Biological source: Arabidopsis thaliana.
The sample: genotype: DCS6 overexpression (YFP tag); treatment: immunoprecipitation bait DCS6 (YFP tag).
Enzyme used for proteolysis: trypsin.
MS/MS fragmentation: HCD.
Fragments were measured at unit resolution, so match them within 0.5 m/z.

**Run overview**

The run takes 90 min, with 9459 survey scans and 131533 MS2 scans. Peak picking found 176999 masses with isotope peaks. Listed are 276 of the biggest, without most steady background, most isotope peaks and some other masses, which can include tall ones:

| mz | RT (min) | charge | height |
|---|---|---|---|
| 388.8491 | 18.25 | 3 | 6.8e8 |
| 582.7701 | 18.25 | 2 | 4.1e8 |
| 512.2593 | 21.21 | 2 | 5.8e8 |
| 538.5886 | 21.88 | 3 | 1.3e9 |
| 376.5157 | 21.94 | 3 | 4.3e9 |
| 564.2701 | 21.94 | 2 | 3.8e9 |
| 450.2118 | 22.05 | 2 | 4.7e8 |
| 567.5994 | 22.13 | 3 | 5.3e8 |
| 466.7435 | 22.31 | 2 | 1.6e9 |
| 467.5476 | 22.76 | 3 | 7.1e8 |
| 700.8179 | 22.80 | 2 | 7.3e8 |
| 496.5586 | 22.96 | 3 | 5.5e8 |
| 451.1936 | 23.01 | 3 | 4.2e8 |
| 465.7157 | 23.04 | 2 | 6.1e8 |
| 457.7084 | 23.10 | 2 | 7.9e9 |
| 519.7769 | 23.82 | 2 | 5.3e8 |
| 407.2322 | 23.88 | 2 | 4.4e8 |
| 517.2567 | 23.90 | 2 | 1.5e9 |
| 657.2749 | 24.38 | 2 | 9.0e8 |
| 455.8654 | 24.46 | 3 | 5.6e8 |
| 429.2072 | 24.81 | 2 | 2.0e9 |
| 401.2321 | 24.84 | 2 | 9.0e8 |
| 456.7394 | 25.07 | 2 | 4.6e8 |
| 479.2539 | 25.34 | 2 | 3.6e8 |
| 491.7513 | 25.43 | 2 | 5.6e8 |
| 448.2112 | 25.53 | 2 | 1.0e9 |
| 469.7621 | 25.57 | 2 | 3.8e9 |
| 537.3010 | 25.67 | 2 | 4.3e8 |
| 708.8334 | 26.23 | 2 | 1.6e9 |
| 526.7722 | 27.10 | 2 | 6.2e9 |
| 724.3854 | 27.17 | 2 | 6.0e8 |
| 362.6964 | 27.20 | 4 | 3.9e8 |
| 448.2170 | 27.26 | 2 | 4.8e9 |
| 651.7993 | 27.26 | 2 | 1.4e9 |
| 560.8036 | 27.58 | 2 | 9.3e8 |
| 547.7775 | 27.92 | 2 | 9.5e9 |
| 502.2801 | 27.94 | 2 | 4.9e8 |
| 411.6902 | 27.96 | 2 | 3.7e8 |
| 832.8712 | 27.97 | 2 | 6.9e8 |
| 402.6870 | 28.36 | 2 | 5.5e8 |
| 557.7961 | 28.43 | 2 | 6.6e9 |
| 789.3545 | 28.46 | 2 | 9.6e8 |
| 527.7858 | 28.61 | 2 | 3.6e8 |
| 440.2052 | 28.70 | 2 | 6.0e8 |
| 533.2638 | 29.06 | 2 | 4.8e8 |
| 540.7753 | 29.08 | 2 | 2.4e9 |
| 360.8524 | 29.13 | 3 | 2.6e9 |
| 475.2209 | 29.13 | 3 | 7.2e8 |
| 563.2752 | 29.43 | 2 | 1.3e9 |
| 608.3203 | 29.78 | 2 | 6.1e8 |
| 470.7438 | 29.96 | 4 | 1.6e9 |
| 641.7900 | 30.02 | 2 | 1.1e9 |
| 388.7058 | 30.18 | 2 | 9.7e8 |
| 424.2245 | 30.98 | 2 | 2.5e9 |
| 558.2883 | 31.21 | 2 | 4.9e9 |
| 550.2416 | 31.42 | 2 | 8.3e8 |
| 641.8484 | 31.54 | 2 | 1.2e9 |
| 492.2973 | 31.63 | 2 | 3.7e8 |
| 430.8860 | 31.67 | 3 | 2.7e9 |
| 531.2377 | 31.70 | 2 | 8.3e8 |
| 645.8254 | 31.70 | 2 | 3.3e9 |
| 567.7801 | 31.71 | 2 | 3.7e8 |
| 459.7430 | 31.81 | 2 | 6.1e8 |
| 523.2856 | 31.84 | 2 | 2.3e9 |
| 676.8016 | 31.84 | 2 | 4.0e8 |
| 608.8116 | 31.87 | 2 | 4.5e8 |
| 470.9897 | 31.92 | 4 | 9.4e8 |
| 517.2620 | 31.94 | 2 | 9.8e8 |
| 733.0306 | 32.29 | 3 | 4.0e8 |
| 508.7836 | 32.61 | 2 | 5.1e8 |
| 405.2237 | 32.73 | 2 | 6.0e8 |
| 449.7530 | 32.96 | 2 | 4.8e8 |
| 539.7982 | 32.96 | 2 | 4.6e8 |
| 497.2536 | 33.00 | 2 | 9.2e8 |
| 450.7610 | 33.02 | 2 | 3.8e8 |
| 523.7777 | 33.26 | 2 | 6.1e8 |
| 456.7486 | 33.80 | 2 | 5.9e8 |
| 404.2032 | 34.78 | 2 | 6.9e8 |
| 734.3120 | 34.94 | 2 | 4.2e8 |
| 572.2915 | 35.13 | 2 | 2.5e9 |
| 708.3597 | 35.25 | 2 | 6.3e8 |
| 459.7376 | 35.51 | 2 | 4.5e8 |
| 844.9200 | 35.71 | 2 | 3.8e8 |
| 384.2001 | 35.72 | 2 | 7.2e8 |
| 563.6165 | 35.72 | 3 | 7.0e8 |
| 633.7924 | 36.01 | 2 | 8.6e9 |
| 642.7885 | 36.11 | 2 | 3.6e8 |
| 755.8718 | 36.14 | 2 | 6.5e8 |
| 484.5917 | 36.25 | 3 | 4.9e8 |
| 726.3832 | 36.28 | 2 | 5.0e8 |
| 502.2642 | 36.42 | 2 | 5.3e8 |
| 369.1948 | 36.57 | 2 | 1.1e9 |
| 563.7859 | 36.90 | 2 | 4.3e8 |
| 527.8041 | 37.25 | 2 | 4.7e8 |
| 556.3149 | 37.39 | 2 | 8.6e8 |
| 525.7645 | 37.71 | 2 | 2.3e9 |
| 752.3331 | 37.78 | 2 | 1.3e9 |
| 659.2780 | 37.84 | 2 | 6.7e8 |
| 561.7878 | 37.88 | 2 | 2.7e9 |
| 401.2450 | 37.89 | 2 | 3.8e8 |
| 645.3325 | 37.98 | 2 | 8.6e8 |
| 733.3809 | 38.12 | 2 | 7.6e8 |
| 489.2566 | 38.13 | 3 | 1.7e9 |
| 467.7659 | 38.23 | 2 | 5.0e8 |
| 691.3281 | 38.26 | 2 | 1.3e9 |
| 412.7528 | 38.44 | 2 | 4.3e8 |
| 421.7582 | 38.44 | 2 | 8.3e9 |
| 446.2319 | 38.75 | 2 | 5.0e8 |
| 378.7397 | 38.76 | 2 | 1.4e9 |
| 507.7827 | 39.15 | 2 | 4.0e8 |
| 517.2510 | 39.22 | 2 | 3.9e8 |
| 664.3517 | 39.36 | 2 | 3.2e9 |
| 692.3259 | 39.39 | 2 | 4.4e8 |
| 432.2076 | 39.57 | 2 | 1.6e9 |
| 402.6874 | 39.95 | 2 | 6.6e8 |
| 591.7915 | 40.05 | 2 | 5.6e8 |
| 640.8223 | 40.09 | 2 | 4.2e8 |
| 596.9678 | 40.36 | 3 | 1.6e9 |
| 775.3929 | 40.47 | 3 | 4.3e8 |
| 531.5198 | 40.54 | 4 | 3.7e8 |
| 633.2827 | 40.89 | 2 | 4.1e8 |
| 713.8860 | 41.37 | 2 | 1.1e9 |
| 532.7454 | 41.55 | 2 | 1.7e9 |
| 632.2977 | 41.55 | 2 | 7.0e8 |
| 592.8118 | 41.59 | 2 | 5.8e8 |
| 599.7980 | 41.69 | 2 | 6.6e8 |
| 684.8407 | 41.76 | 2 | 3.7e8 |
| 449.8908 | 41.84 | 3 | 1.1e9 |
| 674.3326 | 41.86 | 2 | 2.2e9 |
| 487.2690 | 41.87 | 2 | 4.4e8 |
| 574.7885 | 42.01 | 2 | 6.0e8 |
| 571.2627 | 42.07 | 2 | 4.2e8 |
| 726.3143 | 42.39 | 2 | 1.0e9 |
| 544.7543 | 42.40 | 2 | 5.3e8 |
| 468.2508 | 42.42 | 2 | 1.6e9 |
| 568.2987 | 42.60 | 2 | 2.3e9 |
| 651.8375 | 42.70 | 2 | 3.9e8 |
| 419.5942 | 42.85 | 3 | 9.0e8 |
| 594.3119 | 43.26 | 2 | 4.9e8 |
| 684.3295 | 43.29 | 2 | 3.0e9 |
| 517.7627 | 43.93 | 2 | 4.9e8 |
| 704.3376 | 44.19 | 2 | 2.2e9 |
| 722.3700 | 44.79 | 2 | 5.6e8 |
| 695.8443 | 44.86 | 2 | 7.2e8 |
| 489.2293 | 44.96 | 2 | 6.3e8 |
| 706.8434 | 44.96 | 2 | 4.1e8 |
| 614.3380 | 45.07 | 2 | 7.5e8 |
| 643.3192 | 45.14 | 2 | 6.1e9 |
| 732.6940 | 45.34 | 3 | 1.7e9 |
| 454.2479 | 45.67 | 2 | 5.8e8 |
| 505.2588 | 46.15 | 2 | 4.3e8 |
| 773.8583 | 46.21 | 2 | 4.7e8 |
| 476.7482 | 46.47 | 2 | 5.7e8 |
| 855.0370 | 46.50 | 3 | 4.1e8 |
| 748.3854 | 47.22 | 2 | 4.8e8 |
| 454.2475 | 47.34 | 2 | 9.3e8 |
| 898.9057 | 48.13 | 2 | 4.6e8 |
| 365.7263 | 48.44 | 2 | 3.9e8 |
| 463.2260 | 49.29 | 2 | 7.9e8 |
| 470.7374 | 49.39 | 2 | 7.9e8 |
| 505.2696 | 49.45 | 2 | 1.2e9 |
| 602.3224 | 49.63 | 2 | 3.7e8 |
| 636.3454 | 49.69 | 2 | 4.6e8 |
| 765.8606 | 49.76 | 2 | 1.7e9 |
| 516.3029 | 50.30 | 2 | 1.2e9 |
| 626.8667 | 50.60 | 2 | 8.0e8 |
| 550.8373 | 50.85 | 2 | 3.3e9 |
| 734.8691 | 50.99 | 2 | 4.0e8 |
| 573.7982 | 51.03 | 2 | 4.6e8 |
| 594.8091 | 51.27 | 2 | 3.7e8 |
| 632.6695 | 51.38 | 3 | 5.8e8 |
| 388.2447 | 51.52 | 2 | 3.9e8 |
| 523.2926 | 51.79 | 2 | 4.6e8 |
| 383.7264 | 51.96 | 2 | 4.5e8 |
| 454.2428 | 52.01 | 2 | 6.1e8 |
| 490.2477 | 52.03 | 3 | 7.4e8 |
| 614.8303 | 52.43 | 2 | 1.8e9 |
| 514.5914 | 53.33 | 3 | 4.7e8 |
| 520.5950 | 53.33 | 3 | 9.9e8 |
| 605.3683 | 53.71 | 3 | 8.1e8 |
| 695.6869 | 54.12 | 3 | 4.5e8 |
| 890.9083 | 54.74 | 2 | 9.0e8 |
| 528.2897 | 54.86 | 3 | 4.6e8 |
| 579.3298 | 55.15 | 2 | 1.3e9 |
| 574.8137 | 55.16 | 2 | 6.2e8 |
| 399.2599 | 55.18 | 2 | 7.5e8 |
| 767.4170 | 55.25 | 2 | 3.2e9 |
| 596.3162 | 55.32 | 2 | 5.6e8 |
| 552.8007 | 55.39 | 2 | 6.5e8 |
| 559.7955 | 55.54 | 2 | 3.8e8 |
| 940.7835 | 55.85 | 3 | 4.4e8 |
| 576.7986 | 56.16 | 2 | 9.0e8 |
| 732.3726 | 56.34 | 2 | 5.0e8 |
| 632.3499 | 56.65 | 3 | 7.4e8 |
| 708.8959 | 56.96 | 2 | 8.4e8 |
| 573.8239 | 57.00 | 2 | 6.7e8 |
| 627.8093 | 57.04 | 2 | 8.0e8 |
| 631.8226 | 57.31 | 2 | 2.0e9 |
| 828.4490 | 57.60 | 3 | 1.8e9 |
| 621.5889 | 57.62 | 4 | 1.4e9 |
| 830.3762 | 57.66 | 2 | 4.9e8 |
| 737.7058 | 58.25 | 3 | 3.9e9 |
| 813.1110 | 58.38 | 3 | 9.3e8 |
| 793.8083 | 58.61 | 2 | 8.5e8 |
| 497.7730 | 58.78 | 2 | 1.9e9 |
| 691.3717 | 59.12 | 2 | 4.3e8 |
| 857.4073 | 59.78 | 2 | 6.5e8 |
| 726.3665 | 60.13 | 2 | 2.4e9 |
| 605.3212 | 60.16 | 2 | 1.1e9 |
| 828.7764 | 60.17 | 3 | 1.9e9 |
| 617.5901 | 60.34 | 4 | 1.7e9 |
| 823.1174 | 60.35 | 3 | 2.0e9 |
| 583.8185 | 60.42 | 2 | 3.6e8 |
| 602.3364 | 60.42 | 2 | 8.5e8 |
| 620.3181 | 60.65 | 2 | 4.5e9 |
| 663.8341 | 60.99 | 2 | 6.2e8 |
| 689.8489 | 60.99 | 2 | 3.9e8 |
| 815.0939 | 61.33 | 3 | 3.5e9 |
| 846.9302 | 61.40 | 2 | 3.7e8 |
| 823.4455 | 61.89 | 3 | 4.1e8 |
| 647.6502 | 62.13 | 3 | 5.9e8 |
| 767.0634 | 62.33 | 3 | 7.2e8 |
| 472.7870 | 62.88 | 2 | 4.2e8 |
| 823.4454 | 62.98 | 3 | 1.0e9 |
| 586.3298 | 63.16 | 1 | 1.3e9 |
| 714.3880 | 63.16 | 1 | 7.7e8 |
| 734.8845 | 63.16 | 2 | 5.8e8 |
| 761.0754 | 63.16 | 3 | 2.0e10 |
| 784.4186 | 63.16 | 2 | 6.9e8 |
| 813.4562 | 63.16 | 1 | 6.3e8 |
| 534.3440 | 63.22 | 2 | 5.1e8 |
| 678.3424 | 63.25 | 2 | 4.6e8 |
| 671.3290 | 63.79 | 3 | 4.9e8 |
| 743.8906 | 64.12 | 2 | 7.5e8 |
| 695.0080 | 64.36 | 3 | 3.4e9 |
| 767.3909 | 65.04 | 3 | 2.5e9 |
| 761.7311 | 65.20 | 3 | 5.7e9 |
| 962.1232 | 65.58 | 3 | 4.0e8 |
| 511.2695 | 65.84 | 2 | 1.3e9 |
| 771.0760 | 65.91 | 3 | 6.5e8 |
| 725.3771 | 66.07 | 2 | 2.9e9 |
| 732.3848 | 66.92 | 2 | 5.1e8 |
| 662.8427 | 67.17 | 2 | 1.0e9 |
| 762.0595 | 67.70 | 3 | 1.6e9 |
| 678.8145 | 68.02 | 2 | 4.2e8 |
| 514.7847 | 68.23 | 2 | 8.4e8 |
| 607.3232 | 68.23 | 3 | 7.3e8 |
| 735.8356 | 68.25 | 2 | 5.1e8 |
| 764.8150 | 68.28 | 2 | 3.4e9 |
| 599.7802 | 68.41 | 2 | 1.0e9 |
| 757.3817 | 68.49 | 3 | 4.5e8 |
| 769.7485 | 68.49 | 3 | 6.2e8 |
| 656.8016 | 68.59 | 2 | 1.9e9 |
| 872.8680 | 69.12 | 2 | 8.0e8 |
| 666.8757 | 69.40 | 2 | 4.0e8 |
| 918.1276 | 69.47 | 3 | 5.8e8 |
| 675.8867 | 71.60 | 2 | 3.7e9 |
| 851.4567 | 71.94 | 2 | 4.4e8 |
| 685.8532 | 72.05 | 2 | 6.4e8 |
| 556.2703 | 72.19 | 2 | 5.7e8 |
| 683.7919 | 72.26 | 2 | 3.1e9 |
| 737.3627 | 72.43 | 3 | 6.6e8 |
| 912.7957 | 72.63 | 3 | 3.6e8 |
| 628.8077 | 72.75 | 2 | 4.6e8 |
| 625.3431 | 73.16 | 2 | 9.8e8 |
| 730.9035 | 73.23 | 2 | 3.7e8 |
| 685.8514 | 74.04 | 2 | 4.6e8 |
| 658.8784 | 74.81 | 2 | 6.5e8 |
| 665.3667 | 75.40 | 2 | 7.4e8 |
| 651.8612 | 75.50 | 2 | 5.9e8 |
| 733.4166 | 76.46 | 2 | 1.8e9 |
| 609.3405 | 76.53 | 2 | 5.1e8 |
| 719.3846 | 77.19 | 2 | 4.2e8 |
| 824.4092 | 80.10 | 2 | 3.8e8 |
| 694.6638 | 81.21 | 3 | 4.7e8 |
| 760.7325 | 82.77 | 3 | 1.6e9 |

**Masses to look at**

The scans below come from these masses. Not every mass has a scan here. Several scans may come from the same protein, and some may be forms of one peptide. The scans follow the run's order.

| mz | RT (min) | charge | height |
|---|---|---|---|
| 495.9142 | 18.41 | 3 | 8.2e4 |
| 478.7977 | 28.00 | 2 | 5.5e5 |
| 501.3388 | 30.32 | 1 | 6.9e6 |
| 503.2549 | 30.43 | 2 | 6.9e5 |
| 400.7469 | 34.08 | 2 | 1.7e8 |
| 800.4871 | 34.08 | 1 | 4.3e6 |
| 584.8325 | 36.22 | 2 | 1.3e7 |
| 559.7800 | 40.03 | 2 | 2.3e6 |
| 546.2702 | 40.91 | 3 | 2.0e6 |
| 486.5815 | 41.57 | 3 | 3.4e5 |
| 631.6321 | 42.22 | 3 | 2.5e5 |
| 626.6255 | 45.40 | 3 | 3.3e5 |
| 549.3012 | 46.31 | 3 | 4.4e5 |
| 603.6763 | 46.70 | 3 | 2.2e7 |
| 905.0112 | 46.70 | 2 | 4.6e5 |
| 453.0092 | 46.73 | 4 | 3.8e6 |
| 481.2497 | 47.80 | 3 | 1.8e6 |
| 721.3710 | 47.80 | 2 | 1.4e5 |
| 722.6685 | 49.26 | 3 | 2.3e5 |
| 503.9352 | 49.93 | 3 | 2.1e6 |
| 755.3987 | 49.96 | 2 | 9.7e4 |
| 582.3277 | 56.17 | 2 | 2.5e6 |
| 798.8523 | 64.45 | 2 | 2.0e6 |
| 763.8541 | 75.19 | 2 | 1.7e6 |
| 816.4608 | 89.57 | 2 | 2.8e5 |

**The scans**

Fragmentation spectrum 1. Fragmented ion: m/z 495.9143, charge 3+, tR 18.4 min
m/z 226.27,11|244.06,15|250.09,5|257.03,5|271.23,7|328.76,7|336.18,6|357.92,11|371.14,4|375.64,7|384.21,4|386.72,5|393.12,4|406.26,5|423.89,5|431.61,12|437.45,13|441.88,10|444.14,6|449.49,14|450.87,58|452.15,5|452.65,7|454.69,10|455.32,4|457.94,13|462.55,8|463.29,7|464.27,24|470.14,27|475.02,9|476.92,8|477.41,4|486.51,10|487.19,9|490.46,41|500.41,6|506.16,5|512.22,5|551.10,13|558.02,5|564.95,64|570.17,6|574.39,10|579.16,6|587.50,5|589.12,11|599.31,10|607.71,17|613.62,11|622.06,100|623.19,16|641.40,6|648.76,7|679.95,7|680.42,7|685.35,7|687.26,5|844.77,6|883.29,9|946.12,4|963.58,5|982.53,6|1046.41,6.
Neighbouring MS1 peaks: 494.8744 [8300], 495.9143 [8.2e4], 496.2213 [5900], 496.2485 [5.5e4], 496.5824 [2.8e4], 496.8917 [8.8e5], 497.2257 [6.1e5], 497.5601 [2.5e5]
Best candidate: VRERDEDVENPK - very strong
Protein: Zinc finger CCCH domain-containing protein 67 (At5g63260, Q5RJC5)
Peak identities: y2 at 244.06; y3 at 357.92; b6²⁺ at 393.12; b7²⁺ at 450.87; y8-H2O²⁺ at 464.27; y4-NH3 at 470.14; y4 at 487.19; b8²⁺ at 500.41; y9²⁺ at 551.10; b9²⁺ at 564.95; b10²⁺ at 622.06

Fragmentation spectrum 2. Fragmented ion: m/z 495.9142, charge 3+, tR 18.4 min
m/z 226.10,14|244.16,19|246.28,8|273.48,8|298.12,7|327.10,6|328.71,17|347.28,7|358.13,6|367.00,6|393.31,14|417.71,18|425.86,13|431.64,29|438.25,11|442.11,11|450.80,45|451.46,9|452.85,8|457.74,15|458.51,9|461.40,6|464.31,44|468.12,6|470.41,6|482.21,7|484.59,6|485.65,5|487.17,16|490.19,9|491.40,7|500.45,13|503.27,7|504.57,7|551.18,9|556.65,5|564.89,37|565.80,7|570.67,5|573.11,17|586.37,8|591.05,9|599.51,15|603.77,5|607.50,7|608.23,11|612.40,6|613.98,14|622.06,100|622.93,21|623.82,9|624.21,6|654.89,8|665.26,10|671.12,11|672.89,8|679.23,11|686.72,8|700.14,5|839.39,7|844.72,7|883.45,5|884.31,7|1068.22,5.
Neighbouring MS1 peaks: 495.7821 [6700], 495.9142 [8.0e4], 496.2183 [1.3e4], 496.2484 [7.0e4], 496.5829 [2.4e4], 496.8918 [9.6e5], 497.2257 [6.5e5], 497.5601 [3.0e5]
Same precursor as scan 1 and at about the same time. The peaks in common include that scan's b7²⁺, b8²⁺, b9²⁺, b10²⁺, y2, y3, y4 and y9²⁺.
Best candidate: VRERDEDVENPK - very strong
Protein: Zinc finger CCCH domain-containing protein 67 (At5g63260, Q5RJC5)
Peak identities: y2-H2O at 226.10; y2 at 244.16; b5²⁺ at 328.71; y3 at 358.13; b6²⁺ at 393.31; b7²⁺ at 450.80; y8-H2O²⁺ at 464.31; y4 at 487.17; p-H2O³⁺ at 490.19; b8²⁺ at 500.45; y9²⁺ at 551.18; b9²⁺ at 564.89; y5 at 586.37; b10²⁺ at 622.06

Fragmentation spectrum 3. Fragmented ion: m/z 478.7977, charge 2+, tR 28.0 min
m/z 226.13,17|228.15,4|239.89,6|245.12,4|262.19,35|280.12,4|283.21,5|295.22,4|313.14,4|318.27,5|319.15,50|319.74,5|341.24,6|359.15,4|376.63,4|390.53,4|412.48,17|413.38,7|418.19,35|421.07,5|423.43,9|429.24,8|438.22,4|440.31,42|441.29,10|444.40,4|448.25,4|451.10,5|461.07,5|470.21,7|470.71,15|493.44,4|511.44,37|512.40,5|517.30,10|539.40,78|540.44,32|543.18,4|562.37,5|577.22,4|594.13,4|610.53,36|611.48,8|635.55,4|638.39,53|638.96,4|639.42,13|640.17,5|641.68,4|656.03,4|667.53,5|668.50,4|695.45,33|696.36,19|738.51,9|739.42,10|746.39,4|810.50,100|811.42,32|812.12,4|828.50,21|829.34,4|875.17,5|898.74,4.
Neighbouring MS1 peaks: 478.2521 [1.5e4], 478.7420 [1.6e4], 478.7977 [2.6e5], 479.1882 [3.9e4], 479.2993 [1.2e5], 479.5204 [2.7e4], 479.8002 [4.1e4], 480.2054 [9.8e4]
Best candidate: RAIVVVGDK - very strong
Protein: Small ribosomal subunit protein uS5c (rps5, P93014)
Peak identities: b2 at 228.15; y2-NH3 at 245.12; y2 at 262.19; a3 at 313.14; y3 at 319.15; b3 at 341.24; y4 at 418.19; b4 at 440.31; b4 13C at 441.29; y5 at 517.30; b5 at 539.40; b5 13C at 540.44; b6 at 638.39; b7 at 695.45; b7 13C at 696.36; b8 at 810.50; b8 13C at 811.42

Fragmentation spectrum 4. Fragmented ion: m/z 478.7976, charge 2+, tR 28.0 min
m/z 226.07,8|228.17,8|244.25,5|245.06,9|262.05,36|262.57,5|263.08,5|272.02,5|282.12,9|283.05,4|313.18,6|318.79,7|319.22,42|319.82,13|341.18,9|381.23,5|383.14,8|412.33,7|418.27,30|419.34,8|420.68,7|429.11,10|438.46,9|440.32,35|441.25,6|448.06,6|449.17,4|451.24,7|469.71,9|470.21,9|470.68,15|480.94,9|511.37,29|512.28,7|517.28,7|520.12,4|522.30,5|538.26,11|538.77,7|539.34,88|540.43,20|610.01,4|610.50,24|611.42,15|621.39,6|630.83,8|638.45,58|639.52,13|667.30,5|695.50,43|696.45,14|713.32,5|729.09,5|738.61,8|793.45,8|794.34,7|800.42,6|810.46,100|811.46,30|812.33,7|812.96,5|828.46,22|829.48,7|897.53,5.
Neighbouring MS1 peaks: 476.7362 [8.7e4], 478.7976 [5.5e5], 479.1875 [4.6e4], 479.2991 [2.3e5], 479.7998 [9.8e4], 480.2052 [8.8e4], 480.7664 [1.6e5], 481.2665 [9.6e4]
Same precursor as scan 3 and at about the same time. Recurring here: scan 3's b5, b6, b7, b8, y2, y3, y4 and y5.
Best candidate: RAIVVVGDK - very strong
Protein: Small ribosomal subunit protein uS5c (rps5, P93014)
Peak identities: b2 at 228.17; y2-H2O at 244.25; y2-NH3 at 245.06; y2 at 262.05; a3 at 313.18; y3 at 319.22; b6²⁺ at 319.82; b3 at 341.18; a4 at 412.33; y4 at 418.27; y4 13C at 419.34; b4 at 440.32; b4 13C at 441.25; p-H2O²⁺ at 469.71; a5 at 511.37; y5 at 517.28; b5-NH3 at 522.30; b5 at 539.34; b5 13C at 540.43; a6 at 610.50; b6-NH3 at 621.39; b6 at 638.45; b6 13C at 639.52; b7 at 695.50; b7 13C at 696.45; b8-NH3 at 793.45; y8 at 800.42; b8 at 810.46; b8 13C at 811.46

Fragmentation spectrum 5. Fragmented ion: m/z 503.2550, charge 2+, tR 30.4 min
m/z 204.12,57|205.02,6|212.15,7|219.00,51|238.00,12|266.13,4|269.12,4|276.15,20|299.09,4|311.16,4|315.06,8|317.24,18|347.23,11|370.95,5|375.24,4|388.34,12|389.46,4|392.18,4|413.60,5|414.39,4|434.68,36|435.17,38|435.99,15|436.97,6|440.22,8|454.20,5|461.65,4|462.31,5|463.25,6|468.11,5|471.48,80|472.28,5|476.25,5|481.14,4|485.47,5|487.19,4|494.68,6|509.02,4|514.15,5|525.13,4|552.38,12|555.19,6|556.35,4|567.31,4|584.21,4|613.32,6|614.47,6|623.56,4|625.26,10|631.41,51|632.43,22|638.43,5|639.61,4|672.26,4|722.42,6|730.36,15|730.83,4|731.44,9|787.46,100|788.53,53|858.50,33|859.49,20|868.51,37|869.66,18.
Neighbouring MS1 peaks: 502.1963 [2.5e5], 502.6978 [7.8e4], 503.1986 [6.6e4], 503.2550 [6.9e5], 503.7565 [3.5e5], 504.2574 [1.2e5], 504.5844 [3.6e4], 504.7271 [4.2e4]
Best candidate: M(ox)AGVENALGK - very strong
Protein: Small ribosomal subunit protein uS5c (rps5, P93014)
Peak identities: y2 at 204.12; b2 at 219.00; b3 at 276.15; y3 at 317.24; a4 at 347.23; b4 at 375.24; y4 at 388.34; y4 13C at 389.46; a5 at 476.25; y6-H2O at 613.32; y6 at 631.41; y6 13C at 632.43; b7-NH3 at 672.26; y7 at 730.36; y8 at 787.46; y8 13C at 788.53; y9 at 858.50

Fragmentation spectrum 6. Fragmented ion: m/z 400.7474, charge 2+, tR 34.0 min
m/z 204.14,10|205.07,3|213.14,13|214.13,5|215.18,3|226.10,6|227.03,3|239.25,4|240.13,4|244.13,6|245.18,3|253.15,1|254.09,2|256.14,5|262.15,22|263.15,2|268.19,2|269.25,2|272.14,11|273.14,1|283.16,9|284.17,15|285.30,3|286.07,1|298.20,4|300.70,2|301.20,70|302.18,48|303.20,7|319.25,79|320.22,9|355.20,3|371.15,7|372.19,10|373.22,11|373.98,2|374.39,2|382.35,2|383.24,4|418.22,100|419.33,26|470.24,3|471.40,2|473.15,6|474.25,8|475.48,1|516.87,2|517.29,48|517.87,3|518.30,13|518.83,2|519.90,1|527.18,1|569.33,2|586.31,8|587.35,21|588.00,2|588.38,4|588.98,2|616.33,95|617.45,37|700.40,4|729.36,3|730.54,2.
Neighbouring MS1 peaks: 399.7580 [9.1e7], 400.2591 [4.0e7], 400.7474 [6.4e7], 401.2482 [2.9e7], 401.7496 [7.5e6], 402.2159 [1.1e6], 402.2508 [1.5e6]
Relative to scan 4, this peptide measures about 156.10 Da lighter. The peaks in common include scan 4's y2, y3, y4 and y5. Moved by the same mass: scan 4's b4 to 284.17 (b3 here), b5 to 383.24 (b4 here).
Best candidate: AIVVVGDK - very strong
Protein: Small ribosomal subunit protein uS5c (rps5, P93014)
Peak identities: y2-H2O at 244.13; a3 at 256.14; y2 at 262.15; b3 at 284.17; y3 at 319.25; b4 at 383.24; y4 at 418.22; y4 13C at 419.33; y5 at 517.29; y6 at 616.33; y6 13C at 617.45; y7 at 729.36

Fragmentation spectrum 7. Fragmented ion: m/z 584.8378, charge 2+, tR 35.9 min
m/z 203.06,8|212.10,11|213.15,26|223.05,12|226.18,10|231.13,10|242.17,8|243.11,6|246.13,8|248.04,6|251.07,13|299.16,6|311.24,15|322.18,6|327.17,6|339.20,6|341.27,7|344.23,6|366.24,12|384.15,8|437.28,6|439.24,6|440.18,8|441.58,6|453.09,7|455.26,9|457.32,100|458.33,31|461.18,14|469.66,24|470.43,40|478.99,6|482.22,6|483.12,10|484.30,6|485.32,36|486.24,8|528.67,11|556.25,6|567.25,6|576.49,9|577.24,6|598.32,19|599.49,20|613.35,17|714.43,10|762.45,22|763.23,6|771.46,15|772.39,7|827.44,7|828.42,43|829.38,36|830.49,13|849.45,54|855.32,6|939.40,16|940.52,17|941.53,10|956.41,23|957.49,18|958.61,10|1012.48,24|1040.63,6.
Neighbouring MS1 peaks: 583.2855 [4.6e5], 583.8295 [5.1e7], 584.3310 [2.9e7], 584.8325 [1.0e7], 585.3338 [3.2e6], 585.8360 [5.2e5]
Best candidate: VLQGGTGVPNVK - very strong
Protein: Casein kinase 1-like protein 2 (CKL2, Q9CAI5)
Peak identities: b2 at 213.15; y2 at 246.13; b3 at 341.27; b5-H2O at 437.28; y4-H2O at 439.24; y4-NH3 at 440.18; b5 at 455.26; y4 at 457.32; y4 13C at 458.33; y10²⁺ at 478.99; y6 or b7 at 613.35; y7 at 714.43; y8 at 771.46; y8 13C at 772.39; y9 at 828.42; y10 at 956.41

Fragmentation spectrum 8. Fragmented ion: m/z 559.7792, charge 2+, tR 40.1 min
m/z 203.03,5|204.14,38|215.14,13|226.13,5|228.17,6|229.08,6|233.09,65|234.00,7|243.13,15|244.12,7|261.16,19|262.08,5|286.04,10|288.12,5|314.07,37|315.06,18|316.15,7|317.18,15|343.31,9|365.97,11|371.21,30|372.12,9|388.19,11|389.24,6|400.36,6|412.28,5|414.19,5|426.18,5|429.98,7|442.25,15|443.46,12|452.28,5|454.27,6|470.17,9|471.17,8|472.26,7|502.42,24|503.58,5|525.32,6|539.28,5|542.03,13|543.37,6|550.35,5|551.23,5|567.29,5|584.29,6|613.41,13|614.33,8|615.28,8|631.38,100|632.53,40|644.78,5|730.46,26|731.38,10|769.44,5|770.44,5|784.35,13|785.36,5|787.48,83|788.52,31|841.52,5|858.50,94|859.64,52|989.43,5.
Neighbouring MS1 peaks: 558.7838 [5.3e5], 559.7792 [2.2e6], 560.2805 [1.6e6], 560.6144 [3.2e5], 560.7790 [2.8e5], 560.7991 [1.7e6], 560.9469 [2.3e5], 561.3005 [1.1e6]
Against scan 5, the neutral mass is about 113.05 Da heavier. Shared peaks include that scan's y2, y3, y4, y6, y7, y8 and y9.
Best candidate: EMAGVENALGK - very strong
Protein: Small ribosomal subunit protein uS5c (rps5, P93014)
Peak identities: y2 at 204.14; a2 at 233.09; b2-H2O at 243.13; b2 at 261.16; b3-H2O at 314.07; y3 at 317.18; y7²⁺ at 365.97; b4-H2O at 371.21; b4-H2O 13C at 372.12; y4 at 388.19; b5-H2O at 470.17; y5 at 502.42; y5 13C at 503.58; y6-H2O at 613.41; y6 at 631.38; y6 13C at 632.53; y7 at 730.46; b7 at 731.38; y8-H2O at 769.44; b8-H2O at 784.35; y8 at 787.48; y8 13C at 788.52; y9-NH3 at 841.52; y9 at 858.50; y9 13C at 859.64

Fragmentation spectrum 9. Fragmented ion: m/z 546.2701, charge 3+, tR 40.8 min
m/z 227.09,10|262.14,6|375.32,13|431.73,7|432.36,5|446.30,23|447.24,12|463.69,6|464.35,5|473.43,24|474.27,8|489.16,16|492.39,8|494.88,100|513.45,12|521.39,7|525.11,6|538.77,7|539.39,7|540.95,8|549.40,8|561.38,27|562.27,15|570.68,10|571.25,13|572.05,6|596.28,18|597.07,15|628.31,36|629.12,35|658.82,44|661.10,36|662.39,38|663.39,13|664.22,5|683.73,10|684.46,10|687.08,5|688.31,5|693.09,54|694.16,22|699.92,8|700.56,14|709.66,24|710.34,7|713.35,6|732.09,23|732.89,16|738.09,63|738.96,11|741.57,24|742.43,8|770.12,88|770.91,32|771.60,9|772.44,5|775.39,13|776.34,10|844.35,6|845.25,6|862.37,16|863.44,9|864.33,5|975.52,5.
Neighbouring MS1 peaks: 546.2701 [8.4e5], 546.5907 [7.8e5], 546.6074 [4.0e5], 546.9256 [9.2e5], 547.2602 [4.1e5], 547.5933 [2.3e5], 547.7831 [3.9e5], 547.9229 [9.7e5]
Best candidate: SSM(ox)ARPESLTDALSR - very strong
Protein: PRA1 family protein B1 (PRA1B1, Q9LYN0)
Peak identities: y2 at 262.14; y3 at 375.32; y4 at 446.30; b10²⁺ at 538.77; b5 at 549.40; y5 at 561.38; b11²⁺ at 596.28; b6-H2O at 628.31; y12²⁺ at 658.82; y6 at 662.39; y6 13C at 663.39; b13²⁺ at 688.31; y13²⁺ or b14²⁺ at 732.09; b8-H2O at 844.35; b8 at 862.37; b8 13C at 863.44; b9 at 975.52

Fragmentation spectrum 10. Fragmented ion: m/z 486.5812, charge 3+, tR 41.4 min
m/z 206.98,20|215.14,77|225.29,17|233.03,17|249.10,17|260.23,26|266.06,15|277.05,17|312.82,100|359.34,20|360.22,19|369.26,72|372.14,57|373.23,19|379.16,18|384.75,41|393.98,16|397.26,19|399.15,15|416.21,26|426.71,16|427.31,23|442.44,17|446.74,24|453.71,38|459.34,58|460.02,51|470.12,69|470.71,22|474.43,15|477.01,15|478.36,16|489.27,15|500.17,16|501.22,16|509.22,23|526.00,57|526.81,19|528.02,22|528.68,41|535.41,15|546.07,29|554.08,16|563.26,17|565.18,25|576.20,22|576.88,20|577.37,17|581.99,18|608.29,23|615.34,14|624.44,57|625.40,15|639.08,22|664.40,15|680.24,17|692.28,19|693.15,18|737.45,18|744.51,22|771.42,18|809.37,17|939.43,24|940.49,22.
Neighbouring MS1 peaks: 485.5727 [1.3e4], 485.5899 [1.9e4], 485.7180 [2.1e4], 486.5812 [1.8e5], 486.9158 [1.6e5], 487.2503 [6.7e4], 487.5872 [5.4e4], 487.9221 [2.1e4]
Best candidate: ELM(ox)ESDLHQVIK - very strong
Protein: Mitogen-activated protein kinase 8 (MPK8, Q9LM33) (or a close relative)
Peak identities: a2 at 215.14; y2 at 260.23; y5²⁺ at 312.82; y3 at 359.34; y6²⁺ at 369.26; b3-H2O at 372.14; b3-H2O 13C at 373.23; y7²⁺ at 426.71; y8²⁺ at 470.12; y10²⁺ at 608.29; y5 at 624.44; y5 13C at 625.40; y6 at 737.45; y8 at 939.43

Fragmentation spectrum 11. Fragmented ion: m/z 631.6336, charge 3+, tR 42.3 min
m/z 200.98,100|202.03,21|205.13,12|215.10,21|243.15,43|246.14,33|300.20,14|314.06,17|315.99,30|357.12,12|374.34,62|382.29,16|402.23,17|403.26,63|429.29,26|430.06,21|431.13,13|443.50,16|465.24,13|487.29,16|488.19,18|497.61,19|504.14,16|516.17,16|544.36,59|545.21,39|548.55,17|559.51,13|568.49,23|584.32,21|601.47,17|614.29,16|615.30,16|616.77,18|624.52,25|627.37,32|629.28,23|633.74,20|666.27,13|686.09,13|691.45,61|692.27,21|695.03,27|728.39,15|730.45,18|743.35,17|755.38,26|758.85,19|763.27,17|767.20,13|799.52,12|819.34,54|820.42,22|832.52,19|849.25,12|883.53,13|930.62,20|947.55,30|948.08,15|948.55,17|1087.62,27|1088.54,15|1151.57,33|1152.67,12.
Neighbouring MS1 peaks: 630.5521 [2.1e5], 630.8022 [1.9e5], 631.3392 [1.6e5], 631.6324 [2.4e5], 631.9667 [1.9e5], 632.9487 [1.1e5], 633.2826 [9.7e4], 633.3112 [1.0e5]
Best candidate: AEIEGEIGM(ox)QQM(ox)GLQAR - very strong
Protein: DNA repair protein recA homolog 1, chloroplastic (RECA, Q39199)
Peak identities: b2 at 200.98; y2 at 246.14; y3 at 374.34; y4 at 487.29; y5 at 544.36; b6 at 629.28; b12-H2O²⁺ at 666.27; y6 at 691.45; y6 13C at 692.27; b13-H2O²⁺ at 695.03; b8 at 799.52; y7 at 819.34; y7 13C at 820.42; y8 at 947.55; y10 at 1151.57; y10 13C at 1152.67

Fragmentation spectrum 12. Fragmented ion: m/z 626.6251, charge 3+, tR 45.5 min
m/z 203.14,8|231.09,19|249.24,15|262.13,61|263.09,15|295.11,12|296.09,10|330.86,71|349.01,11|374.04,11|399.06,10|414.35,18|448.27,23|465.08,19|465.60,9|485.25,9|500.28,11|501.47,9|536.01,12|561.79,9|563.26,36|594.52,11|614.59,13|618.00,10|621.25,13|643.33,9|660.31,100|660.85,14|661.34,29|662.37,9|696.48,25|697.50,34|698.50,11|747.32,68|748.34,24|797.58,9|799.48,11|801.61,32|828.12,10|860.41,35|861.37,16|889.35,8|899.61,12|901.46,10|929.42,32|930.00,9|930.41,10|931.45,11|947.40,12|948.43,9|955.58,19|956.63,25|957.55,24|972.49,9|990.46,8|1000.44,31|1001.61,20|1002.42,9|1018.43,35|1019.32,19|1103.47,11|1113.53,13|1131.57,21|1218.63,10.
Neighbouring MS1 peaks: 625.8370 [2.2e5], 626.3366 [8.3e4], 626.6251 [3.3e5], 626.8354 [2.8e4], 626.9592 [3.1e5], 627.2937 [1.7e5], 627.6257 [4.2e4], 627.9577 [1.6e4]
Best candidate: EFDDRINGALSPDADSR - very strong
Protein: DNA repair protein recA homolog 1, chloroplastic (RECA, Q39199)
Peak identities: y2 at 262.13; y6²⁺ at 330.86; y4 at 448.27; y5 at 563.26; y6 at 660.31; y7 at 747.32; y7 13C at 748.34; y15²⁺ at 801.61; y8 at 860.41; y8 13C at 861.37; b8-H2O at 929.42; y9 at 931.45; b8 at 947.40; b8 13C at 948.43; b9-H2O at 1000.44; b9-H2O 13C at 1001.61; b9 at 1018.43; b9 13C at 1019.32; b10-H2O at 1113.53; b10 at 1131.57; b11 at 1218.63

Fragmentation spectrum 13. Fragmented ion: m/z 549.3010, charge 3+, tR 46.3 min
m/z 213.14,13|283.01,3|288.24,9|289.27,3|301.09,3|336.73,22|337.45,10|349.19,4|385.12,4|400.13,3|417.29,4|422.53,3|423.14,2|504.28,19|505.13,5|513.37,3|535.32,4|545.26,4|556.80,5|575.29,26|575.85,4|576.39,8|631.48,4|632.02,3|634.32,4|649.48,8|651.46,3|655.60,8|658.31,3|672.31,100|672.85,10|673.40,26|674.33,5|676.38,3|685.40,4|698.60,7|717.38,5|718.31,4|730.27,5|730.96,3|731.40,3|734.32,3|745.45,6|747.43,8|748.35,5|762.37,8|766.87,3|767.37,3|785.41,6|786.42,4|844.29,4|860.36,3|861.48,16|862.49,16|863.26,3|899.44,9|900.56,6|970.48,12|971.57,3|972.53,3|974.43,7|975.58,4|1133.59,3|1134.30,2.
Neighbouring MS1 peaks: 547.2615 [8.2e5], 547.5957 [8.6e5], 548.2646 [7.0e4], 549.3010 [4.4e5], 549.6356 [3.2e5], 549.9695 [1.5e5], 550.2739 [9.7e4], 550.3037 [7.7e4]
Best candidate: LVGDKYANLPASEIR - very strong
Protein: Fatty-acid-binding protein 1 (FAP1, Q9M1X2)
Peak identities: b2 at 213.14; y2 at 288.24; y6²⁺ at 336.73; b4 at 385.12; y3 at 417.29; y4 at 504.28; y4 13C at 505.13; b5 at 513.37; y5 at 575.29; y11²⁺ at 631.48; b6-H2O at 658.31; y6 at 672.31; b6 at 676.38; y13²⁺ at 717.38; b7 at 747.43; y14²⁺ at 766.87; y7 at 785.41; y7 13C at 786.42; b8 at 861.48; y8 at 899.44; y8 13C at 900.56; y9 at 970.48; y9 13C at 971.57; b9 at 974.43; b9 13C at 975.58; y10 at 1133.59

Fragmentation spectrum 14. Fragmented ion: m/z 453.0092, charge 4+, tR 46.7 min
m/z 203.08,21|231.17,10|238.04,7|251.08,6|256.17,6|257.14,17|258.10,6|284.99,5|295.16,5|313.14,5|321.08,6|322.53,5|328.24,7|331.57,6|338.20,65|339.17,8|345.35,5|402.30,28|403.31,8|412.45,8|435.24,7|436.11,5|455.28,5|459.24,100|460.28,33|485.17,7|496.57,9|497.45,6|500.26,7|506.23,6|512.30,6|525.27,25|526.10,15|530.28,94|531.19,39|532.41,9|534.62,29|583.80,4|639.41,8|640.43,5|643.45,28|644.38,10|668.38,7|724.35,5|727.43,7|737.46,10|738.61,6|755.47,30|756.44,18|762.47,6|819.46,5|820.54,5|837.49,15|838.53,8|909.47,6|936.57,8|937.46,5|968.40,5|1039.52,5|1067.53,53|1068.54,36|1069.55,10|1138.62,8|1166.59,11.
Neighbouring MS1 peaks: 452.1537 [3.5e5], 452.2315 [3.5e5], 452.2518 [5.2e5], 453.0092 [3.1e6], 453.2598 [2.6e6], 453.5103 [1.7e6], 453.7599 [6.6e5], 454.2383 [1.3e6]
Best candidate: VMLRPASPGTGVIAGGAVR - very strong
Protein: Small ribosomal subunit protein uS5c (rps5, P93014)
Peak identities: a2 at 203.08; b2 at 231.17; y2-H2O at 256.17; y2-NH3 at 257.14; y3-NH3 at 328.24; y3 at 345.35; y4 at 402.30; y4 13C at 403.31; b9²⁺ at 455.28; y5 at 459.24; y5 13C at 460.28; b4 at 500.26; y6-H2O at 512.30; b11-H2O²⁺ at 525.27; y6 at 530.28; y6 13C at 531.19; b11²⁺ at 534.62; b12²⁺ at 583.80; y7 at 643.45; y7 13C at 644.38; b6 at 668.38; a7 at 727.43; b7-H2O at 737.46; b7 at 755.47; b7 13C at 756.44; b9 at 909.47; b11 at 1067.53; b11 13C at 1068.54; b12 at 1166.59

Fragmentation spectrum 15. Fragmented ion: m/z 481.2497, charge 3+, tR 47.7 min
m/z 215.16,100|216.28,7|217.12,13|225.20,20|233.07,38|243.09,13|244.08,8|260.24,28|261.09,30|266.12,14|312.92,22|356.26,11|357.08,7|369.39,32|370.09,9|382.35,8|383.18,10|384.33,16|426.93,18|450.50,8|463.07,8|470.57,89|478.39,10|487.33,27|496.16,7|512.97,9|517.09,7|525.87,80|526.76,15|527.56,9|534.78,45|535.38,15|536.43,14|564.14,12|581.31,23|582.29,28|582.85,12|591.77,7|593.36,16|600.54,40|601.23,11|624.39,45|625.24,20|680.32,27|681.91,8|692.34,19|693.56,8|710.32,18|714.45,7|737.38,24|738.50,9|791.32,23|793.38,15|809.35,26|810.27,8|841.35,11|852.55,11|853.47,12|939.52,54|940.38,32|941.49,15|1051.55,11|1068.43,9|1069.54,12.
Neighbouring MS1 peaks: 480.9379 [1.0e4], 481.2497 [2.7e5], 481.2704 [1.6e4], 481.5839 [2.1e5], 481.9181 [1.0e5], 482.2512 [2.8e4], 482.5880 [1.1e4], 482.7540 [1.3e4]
Against scan 10, this peptide measures about 15.99 Da lighter. Recurring here: that scan's y2, y5, y5²⁺, y6, y6²⁺, y7²⁺, y8 and y8²⁺. Shifted by that mass, divided by the ion's charge: scan 10's y10²⁺ to 600.54.
Best candidate: ELMESDLHQVIK - very strong
Protein: Mitogen-activated protein kinase 8 (MPK8, Q9LM33) (or a close relative)
Peak identities: a2 at 215.16; b2-H2O at 225.20; y2 at 260.24; y5²⁺ at 312.92; y6²⁺ at 369.39; y7²⁺ at 426.93; y8²⁺ at 470.57; b8²⁺ at 478.39; y4 at 487.33; y9-H2O²⁺ at 525.87; y9²⁺ at 534.78; b10-H2O²⁺ at 582.85; y10²⁺ at 600.54; y5 at 624.39; y5 13C at 625.24; y6 at 737.38; y6 13C at 738.50; y7 at 852.55; y8 at 939.52; y8 13C at 940.38; y9-NH3 at 1051.55; y9 at 1068.43

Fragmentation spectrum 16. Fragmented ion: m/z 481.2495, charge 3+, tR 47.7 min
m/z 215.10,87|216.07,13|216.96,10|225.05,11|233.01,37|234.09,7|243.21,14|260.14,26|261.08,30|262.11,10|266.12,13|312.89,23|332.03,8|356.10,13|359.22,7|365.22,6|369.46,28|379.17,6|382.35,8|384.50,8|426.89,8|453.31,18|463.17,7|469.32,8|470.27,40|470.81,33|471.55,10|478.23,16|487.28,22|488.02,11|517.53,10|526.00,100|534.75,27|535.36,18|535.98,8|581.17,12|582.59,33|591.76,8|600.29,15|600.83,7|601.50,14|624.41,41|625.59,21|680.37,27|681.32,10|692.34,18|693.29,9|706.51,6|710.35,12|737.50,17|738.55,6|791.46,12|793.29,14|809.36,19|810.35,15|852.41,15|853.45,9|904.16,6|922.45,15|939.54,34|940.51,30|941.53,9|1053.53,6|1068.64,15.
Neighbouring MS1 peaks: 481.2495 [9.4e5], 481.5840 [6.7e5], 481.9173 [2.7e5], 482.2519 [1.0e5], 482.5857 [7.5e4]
The same precursor as scan 15 and at about the same time. Recurring here: scan 15's y6²⁺, y7, y7²⁺, y8, y8²⁺, y9, y9²⁺ and y10²⁺.
Best candidate: ELMESDLHQVIK - very strong
Protein: Mitogen-activated protein kinase 8 (MPK8, Q9LM33) (or a close relative)
Peak identities: a2 at 215.10; b2-H2O at 225.05; b2 or y2-NH3 at 243.21; y2 at 260.14; y5²⁺ at 312.89; y3 at 359.22; y6²⁺ at 369.46; y7²⁺ at 426.89; y8²⁺ at 470.27; b8²⁺ at 478.23; y4 at 487.28; y9-H2O²⁺ at 526.00; y9²⁺ at 534.75; y10²⁺ at 600.29; y5 at 624.41; y5 13C at 625.59; y6 at 737.50; y6 13C at 738.55; y7 at 852.41; y7 13C at 853.45; y8 at 939.54; y9 at 1068.64

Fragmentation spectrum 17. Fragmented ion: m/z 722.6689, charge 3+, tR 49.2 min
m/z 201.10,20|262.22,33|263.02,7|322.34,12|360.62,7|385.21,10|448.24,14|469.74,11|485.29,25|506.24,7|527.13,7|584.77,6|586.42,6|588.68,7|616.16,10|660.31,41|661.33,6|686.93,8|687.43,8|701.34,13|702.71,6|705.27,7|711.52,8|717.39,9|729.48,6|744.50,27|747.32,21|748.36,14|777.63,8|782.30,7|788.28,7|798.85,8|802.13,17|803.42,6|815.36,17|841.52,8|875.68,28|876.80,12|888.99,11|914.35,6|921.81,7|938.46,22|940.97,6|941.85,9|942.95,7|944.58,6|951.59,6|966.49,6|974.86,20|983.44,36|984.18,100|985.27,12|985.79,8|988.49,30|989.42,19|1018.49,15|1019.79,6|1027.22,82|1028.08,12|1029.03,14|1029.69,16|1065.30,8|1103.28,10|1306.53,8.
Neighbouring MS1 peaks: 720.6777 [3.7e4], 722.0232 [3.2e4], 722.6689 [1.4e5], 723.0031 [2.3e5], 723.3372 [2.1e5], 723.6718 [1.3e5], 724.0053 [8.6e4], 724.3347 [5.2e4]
Compared with scan 12, this peptide measures about 288.13 Da heavier. Shared peaks include that scan's y2, y4, y6 and y7. Shifted by that mass: that scan's b9 to 1306.53 (b12 here).
Best candidate: ISSEFDDRIN(deam)GALSPDADSR - strong
Protein: DNA repair protein recA homolog 1, chloroplastic (RECA, Q39199)
Peak identities: b2 at 201.10; y2 at 262.22; y4 at 448.24; y6 at 660.31; y13²⁺ at 686.93; b13-H2O²⁺ at 701.34; y14²⁺ at 744.50; y7 at 747.32; y15²⁺ at 802.13; y16²⁺ at 875.68; y9-NH3 at 914.35; y18²⁺ at 983.44; y10 at 988.49; y10 13C at 989.42; y19²⁺ at 1027.22; b12 at 1306.53

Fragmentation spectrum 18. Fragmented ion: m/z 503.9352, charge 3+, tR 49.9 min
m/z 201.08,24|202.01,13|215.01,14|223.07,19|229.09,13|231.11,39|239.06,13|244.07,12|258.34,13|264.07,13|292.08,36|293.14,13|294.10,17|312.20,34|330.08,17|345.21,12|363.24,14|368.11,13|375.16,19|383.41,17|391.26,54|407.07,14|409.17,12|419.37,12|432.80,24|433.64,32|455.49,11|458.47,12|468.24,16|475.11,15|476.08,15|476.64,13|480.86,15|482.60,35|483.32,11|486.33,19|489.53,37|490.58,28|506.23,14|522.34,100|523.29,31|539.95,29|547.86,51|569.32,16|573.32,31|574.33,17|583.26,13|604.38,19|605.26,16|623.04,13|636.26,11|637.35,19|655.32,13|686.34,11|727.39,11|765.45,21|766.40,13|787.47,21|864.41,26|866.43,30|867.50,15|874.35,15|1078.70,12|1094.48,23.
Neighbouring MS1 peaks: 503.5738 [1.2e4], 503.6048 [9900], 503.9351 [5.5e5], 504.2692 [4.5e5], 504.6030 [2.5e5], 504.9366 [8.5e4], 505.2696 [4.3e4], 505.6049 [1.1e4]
Best candidate: NSTIDLTKDPGHVL - very strong
Protein: Fatty-acid-binding protein 1 (FAP1, Q9M1X2)
Peak identities: y2 at 231.11; y3 at 368.11; y7²⁺ at 383.41; y8²⁺ at 433.64; y5 at 522.34; y5 13C at 523.29; y10²⁺ at 547.86; y11²⁺ at 604.38; y6 at 637.35; y12²⁺ at 655.32; b7-H2O at 727.39; y7 at 765.45; y7 13C at 766.40; y8 at 866.43; y8 13C at 867.50; y10 at 1094.48

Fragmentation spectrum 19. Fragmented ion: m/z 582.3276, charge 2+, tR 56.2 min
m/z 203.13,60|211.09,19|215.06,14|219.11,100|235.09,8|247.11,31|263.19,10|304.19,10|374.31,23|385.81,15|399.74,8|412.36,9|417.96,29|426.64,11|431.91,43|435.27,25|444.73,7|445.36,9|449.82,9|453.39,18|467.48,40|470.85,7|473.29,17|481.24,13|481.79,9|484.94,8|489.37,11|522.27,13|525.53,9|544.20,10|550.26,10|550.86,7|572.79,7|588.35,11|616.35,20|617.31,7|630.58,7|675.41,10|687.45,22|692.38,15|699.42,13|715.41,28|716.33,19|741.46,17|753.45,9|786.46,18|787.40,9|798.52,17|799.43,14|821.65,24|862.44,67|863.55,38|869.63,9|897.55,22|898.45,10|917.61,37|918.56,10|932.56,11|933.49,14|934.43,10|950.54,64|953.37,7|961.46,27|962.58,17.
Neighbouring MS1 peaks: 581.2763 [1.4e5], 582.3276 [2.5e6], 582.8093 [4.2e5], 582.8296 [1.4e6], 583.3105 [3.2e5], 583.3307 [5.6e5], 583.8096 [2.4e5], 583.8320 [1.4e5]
Best candidate: M(ox)VGGKPLYVAL - very strong
Protein: Polyadenylate-binding protein 4 (PAB4, O22173)
Peak identities: y2 at 203.13; a2 at 219.11; b2 at 247.11; b3 at 304.19; b8²⁺ at 431.91; b5 at 489.37; y6 at 675.41; b7 at 699.42; y7-NH3 at 786.46; y7-NH3 13C at 787.40; b8 at 862.44; b8 13C at 863.55; y9 at 917.61; y9 13C at 918.56; a9 at 933.49; b9 at 961.46; b9 13C at 962.58

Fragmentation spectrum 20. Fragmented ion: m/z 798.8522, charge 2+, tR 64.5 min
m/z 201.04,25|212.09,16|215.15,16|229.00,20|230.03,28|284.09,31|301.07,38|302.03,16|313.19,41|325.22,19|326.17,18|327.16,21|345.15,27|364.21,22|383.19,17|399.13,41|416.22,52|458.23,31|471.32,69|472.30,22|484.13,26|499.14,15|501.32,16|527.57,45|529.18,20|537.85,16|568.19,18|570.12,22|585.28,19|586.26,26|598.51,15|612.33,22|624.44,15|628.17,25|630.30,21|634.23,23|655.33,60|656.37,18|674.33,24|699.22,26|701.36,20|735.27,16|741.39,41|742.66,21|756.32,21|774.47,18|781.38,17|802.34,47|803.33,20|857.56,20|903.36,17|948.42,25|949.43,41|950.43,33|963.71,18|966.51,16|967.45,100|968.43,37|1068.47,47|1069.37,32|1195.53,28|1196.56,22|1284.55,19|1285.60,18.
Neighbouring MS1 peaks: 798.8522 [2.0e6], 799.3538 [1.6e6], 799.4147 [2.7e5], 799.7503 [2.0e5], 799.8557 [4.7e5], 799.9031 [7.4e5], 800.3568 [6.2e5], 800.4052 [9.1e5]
Best candidate: ANDDLTPEHYQFF - very strong
Protein: Mitogen-activated protein kinase 8 (MPK8, Q9LM33) (or a close relative)
Peak identities: b3-NH3 at 284.09; b3 at 301.07; y2 at 313.19; b4-NH3 at 399.13; b4 at 416.22; a5 at 501.32; b5 at 529.18; y4-H2O at 586.26; b6-H2O at 612.33; b6 at 630.30; y5 at 741.39; y7 at 967.45; y7 13C at 968.43; y8 at 1068.47; y8 13C at 1069.37; b11 at 1284.55; b11 13C at 1285.60

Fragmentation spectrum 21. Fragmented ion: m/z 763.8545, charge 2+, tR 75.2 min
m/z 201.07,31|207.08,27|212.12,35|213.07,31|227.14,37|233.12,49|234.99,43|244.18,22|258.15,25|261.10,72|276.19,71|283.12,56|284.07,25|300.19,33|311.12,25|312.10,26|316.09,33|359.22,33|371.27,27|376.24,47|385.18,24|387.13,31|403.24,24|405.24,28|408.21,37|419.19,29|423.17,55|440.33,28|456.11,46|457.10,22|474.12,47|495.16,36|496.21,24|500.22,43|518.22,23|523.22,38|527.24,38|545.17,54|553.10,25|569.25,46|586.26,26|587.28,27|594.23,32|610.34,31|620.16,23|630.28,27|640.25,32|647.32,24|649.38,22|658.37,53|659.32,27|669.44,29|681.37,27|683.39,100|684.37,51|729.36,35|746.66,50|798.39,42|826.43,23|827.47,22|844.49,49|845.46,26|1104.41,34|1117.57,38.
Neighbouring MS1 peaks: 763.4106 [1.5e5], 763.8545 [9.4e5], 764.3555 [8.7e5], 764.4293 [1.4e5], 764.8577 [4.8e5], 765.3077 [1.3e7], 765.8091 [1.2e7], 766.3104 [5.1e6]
Best candidate: ASAEDALADPYFSGL - very strong
Protein: Mitogen-activated protein kinase 8 (MPK8, Q9LM33)
Peak identities: b3-H2O at 212.12; y3-H2O at 258.15; y3 at 276.19; b4 at 359.22; y4-H2O at 405.24; y4 at 423.17; b5 at 474.12; b6-H2O at 527.24; b6 at 545.17; y5 at 586.26; a7 at 630.28; b7 at 658.37; b7 13C at 659.32; y6 at 683.39; y6 13C at 684.37; b8 at 729.36; y7 at 798.39; b9-H2O at 826.43; b9 at 844.49; b9 13C at 845.46; b11 at 1104.41

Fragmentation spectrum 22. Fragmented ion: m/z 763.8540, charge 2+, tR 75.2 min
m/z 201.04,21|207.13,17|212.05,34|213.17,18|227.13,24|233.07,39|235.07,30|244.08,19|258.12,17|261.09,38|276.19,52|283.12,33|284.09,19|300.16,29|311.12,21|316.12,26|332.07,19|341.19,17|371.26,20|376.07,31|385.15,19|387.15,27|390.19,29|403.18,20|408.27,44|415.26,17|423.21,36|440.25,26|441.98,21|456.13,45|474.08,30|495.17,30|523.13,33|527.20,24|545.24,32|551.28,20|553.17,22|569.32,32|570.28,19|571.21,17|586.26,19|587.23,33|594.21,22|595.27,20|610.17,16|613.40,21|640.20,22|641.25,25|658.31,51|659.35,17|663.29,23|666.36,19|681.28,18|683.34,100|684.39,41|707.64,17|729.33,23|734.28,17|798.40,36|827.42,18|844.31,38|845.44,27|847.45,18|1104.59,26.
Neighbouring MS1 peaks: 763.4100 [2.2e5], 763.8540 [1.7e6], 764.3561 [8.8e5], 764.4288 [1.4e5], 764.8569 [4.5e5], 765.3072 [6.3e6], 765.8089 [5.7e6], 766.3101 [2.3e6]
Same precursor as scan 21 and at about the same time. The peaks in common include scan 21's b8, b9, b11, y3, y4, y5, y6 and y7.
Best candidate: ASAEDALADPYFSGL - very strong
Protein: Mitogen-activated protein kinase 8 (MPK8, Q9LM33)
Peak identities: b3-H2O at 212.05; y3-H2O at 258.12; y3 at 276.19; b4-H2O at 341.19; y4 at 423.21; b5-H2O at 456.13; b5 at 474.08; b6-H2O at 527.20; b6 at 545.24; y5 at 586.26; b7-H2O at 640.20; b7 at 658.31; b7 13C at 659.35; y6 at 683.34; y6 13C at 684.39; b8 at 729.33; y7 at 798.40; b9 at 844.31; b11 at 1104.59

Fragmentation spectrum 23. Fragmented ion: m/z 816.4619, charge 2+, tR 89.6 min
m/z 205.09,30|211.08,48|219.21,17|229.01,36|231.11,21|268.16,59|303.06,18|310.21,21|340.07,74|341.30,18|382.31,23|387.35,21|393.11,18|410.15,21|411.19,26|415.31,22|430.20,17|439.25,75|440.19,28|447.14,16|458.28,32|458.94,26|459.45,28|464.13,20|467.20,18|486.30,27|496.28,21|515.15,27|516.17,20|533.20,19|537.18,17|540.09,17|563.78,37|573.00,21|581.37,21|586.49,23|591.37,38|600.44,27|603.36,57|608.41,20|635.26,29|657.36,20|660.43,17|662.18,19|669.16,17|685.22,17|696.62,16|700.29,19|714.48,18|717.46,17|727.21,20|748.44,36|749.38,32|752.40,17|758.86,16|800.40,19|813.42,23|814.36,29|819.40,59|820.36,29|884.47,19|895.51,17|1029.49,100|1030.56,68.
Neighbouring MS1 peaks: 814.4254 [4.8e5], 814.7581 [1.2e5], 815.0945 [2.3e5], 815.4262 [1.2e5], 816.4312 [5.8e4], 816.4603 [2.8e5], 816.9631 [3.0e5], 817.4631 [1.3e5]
Best candidate: DSHVPVLAPLPIGFAV - very strong
Protein: Aquaporin PIP2-2 (PIP2-2, P43287) (or a close relative)
Peak identities: b3 at 340.07; y4 at 393.11; a4 at 411.19; b4 at 439.25; b4 13C at 440.19; b11²⁺ at 563.78; y6 at 603.36; b6 at 635.26; b7 at 748.44; y8 at 813.42; b8 at 819.40; b8 13C at 820.36; y9 at 884.47; b10 at 1029.49; b10 13C at 1030.56

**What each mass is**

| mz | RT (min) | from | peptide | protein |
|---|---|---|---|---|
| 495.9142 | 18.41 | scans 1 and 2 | VRERDEDVENPK | At5g63260 |
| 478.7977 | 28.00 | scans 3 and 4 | RAIVVVGDK | rps5 |
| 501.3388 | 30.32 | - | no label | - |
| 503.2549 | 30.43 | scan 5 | M(ox)AGVENALGK | rps5 |
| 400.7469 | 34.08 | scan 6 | AIVVVGDK | rps5 |
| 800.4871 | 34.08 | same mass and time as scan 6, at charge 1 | AIVVVGDK | rps5 |
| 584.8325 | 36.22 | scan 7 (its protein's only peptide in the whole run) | VLQGGTGVPNVK | CKL2 (rests on one peptide) |
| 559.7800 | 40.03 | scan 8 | EMAGVENALGK | rps5 |
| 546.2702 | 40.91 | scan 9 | SSM(ox)ARPESLTDALSR | PRA1B1 |
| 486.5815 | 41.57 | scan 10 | ELM(ox)ESDLHQVIK | MPK8 (or a close relative) |
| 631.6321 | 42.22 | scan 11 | AEIEGEIGM(ox)QQM(ox)GLQAR | RECA |
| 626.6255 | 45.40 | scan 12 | EFDDRINGALSPDADSR | RECA |
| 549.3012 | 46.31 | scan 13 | LVGDKYANLPASEIR | FAP1 |
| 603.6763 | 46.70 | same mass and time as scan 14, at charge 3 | VMLRPASPGTGVIAGGAVR | rps5 |
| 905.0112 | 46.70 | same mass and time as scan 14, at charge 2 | VMLRPASPGTGVIAGGAVR | rps5 |
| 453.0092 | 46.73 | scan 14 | VMLRPASPGTGVIAGGAVR | rps5 |
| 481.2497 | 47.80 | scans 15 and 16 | ELMESDLHQVIK | MPK8 (or a close relative) |
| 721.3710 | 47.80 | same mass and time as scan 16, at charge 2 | ELMESDLHQVIK | MPK8 (or a close relative) |
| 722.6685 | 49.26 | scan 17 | ISSEFDDRIN(deam)GALSPDADSR | RECA |
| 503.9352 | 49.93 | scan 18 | NSTIDLTKDPGHVL | FAP1 |
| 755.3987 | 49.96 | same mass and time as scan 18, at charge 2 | NSTIDLTKDPGHVL | FAP1 |
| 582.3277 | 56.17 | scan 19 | M(ox)VGGKPLYVAL | PAB4 |
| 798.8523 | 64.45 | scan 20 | ANDDLTPEHYQFF | MPK8 (or a close relative) |
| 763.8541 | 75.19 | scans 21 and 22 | ASAEDALADPYFSGL | MPK8 |
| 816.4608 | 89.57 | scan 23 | DSHVPVLAPLPIGFAV | PIP2-2 (or a close relative) |

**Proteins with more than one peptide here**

- Scans 3, 4, 5, 6, 8 and 14: 5 peptides of Small ribosomal subunit protein uS5c (rps5, P93014). These scans cover residues 170-178, 231-249 and 253-263 of its 303 residues.
- Scans 10, 15, 16, 20, 21 and 22: 3 peptides of Mitogen-activated protein kinase 8 (MPK8, Q9LM33). These scans cover residues 186-210 and 384-398 of its 589 residues. 2 of the peptides could also come from a close relative.
- Scans 11, 12 and 17: 3 peptides of DNA repair protein recA homolog 1, chloroplastic (RECA, Q39199). These scans cover residues 60-79 and 229-245 of its 439 residues.
- Scans 13 and 18: 2 peptides of Fatty-acid-binding protein 1 (FAP1, Q9M1X2). These scans cover residues 130-144 and 216-229 of its 279 residues.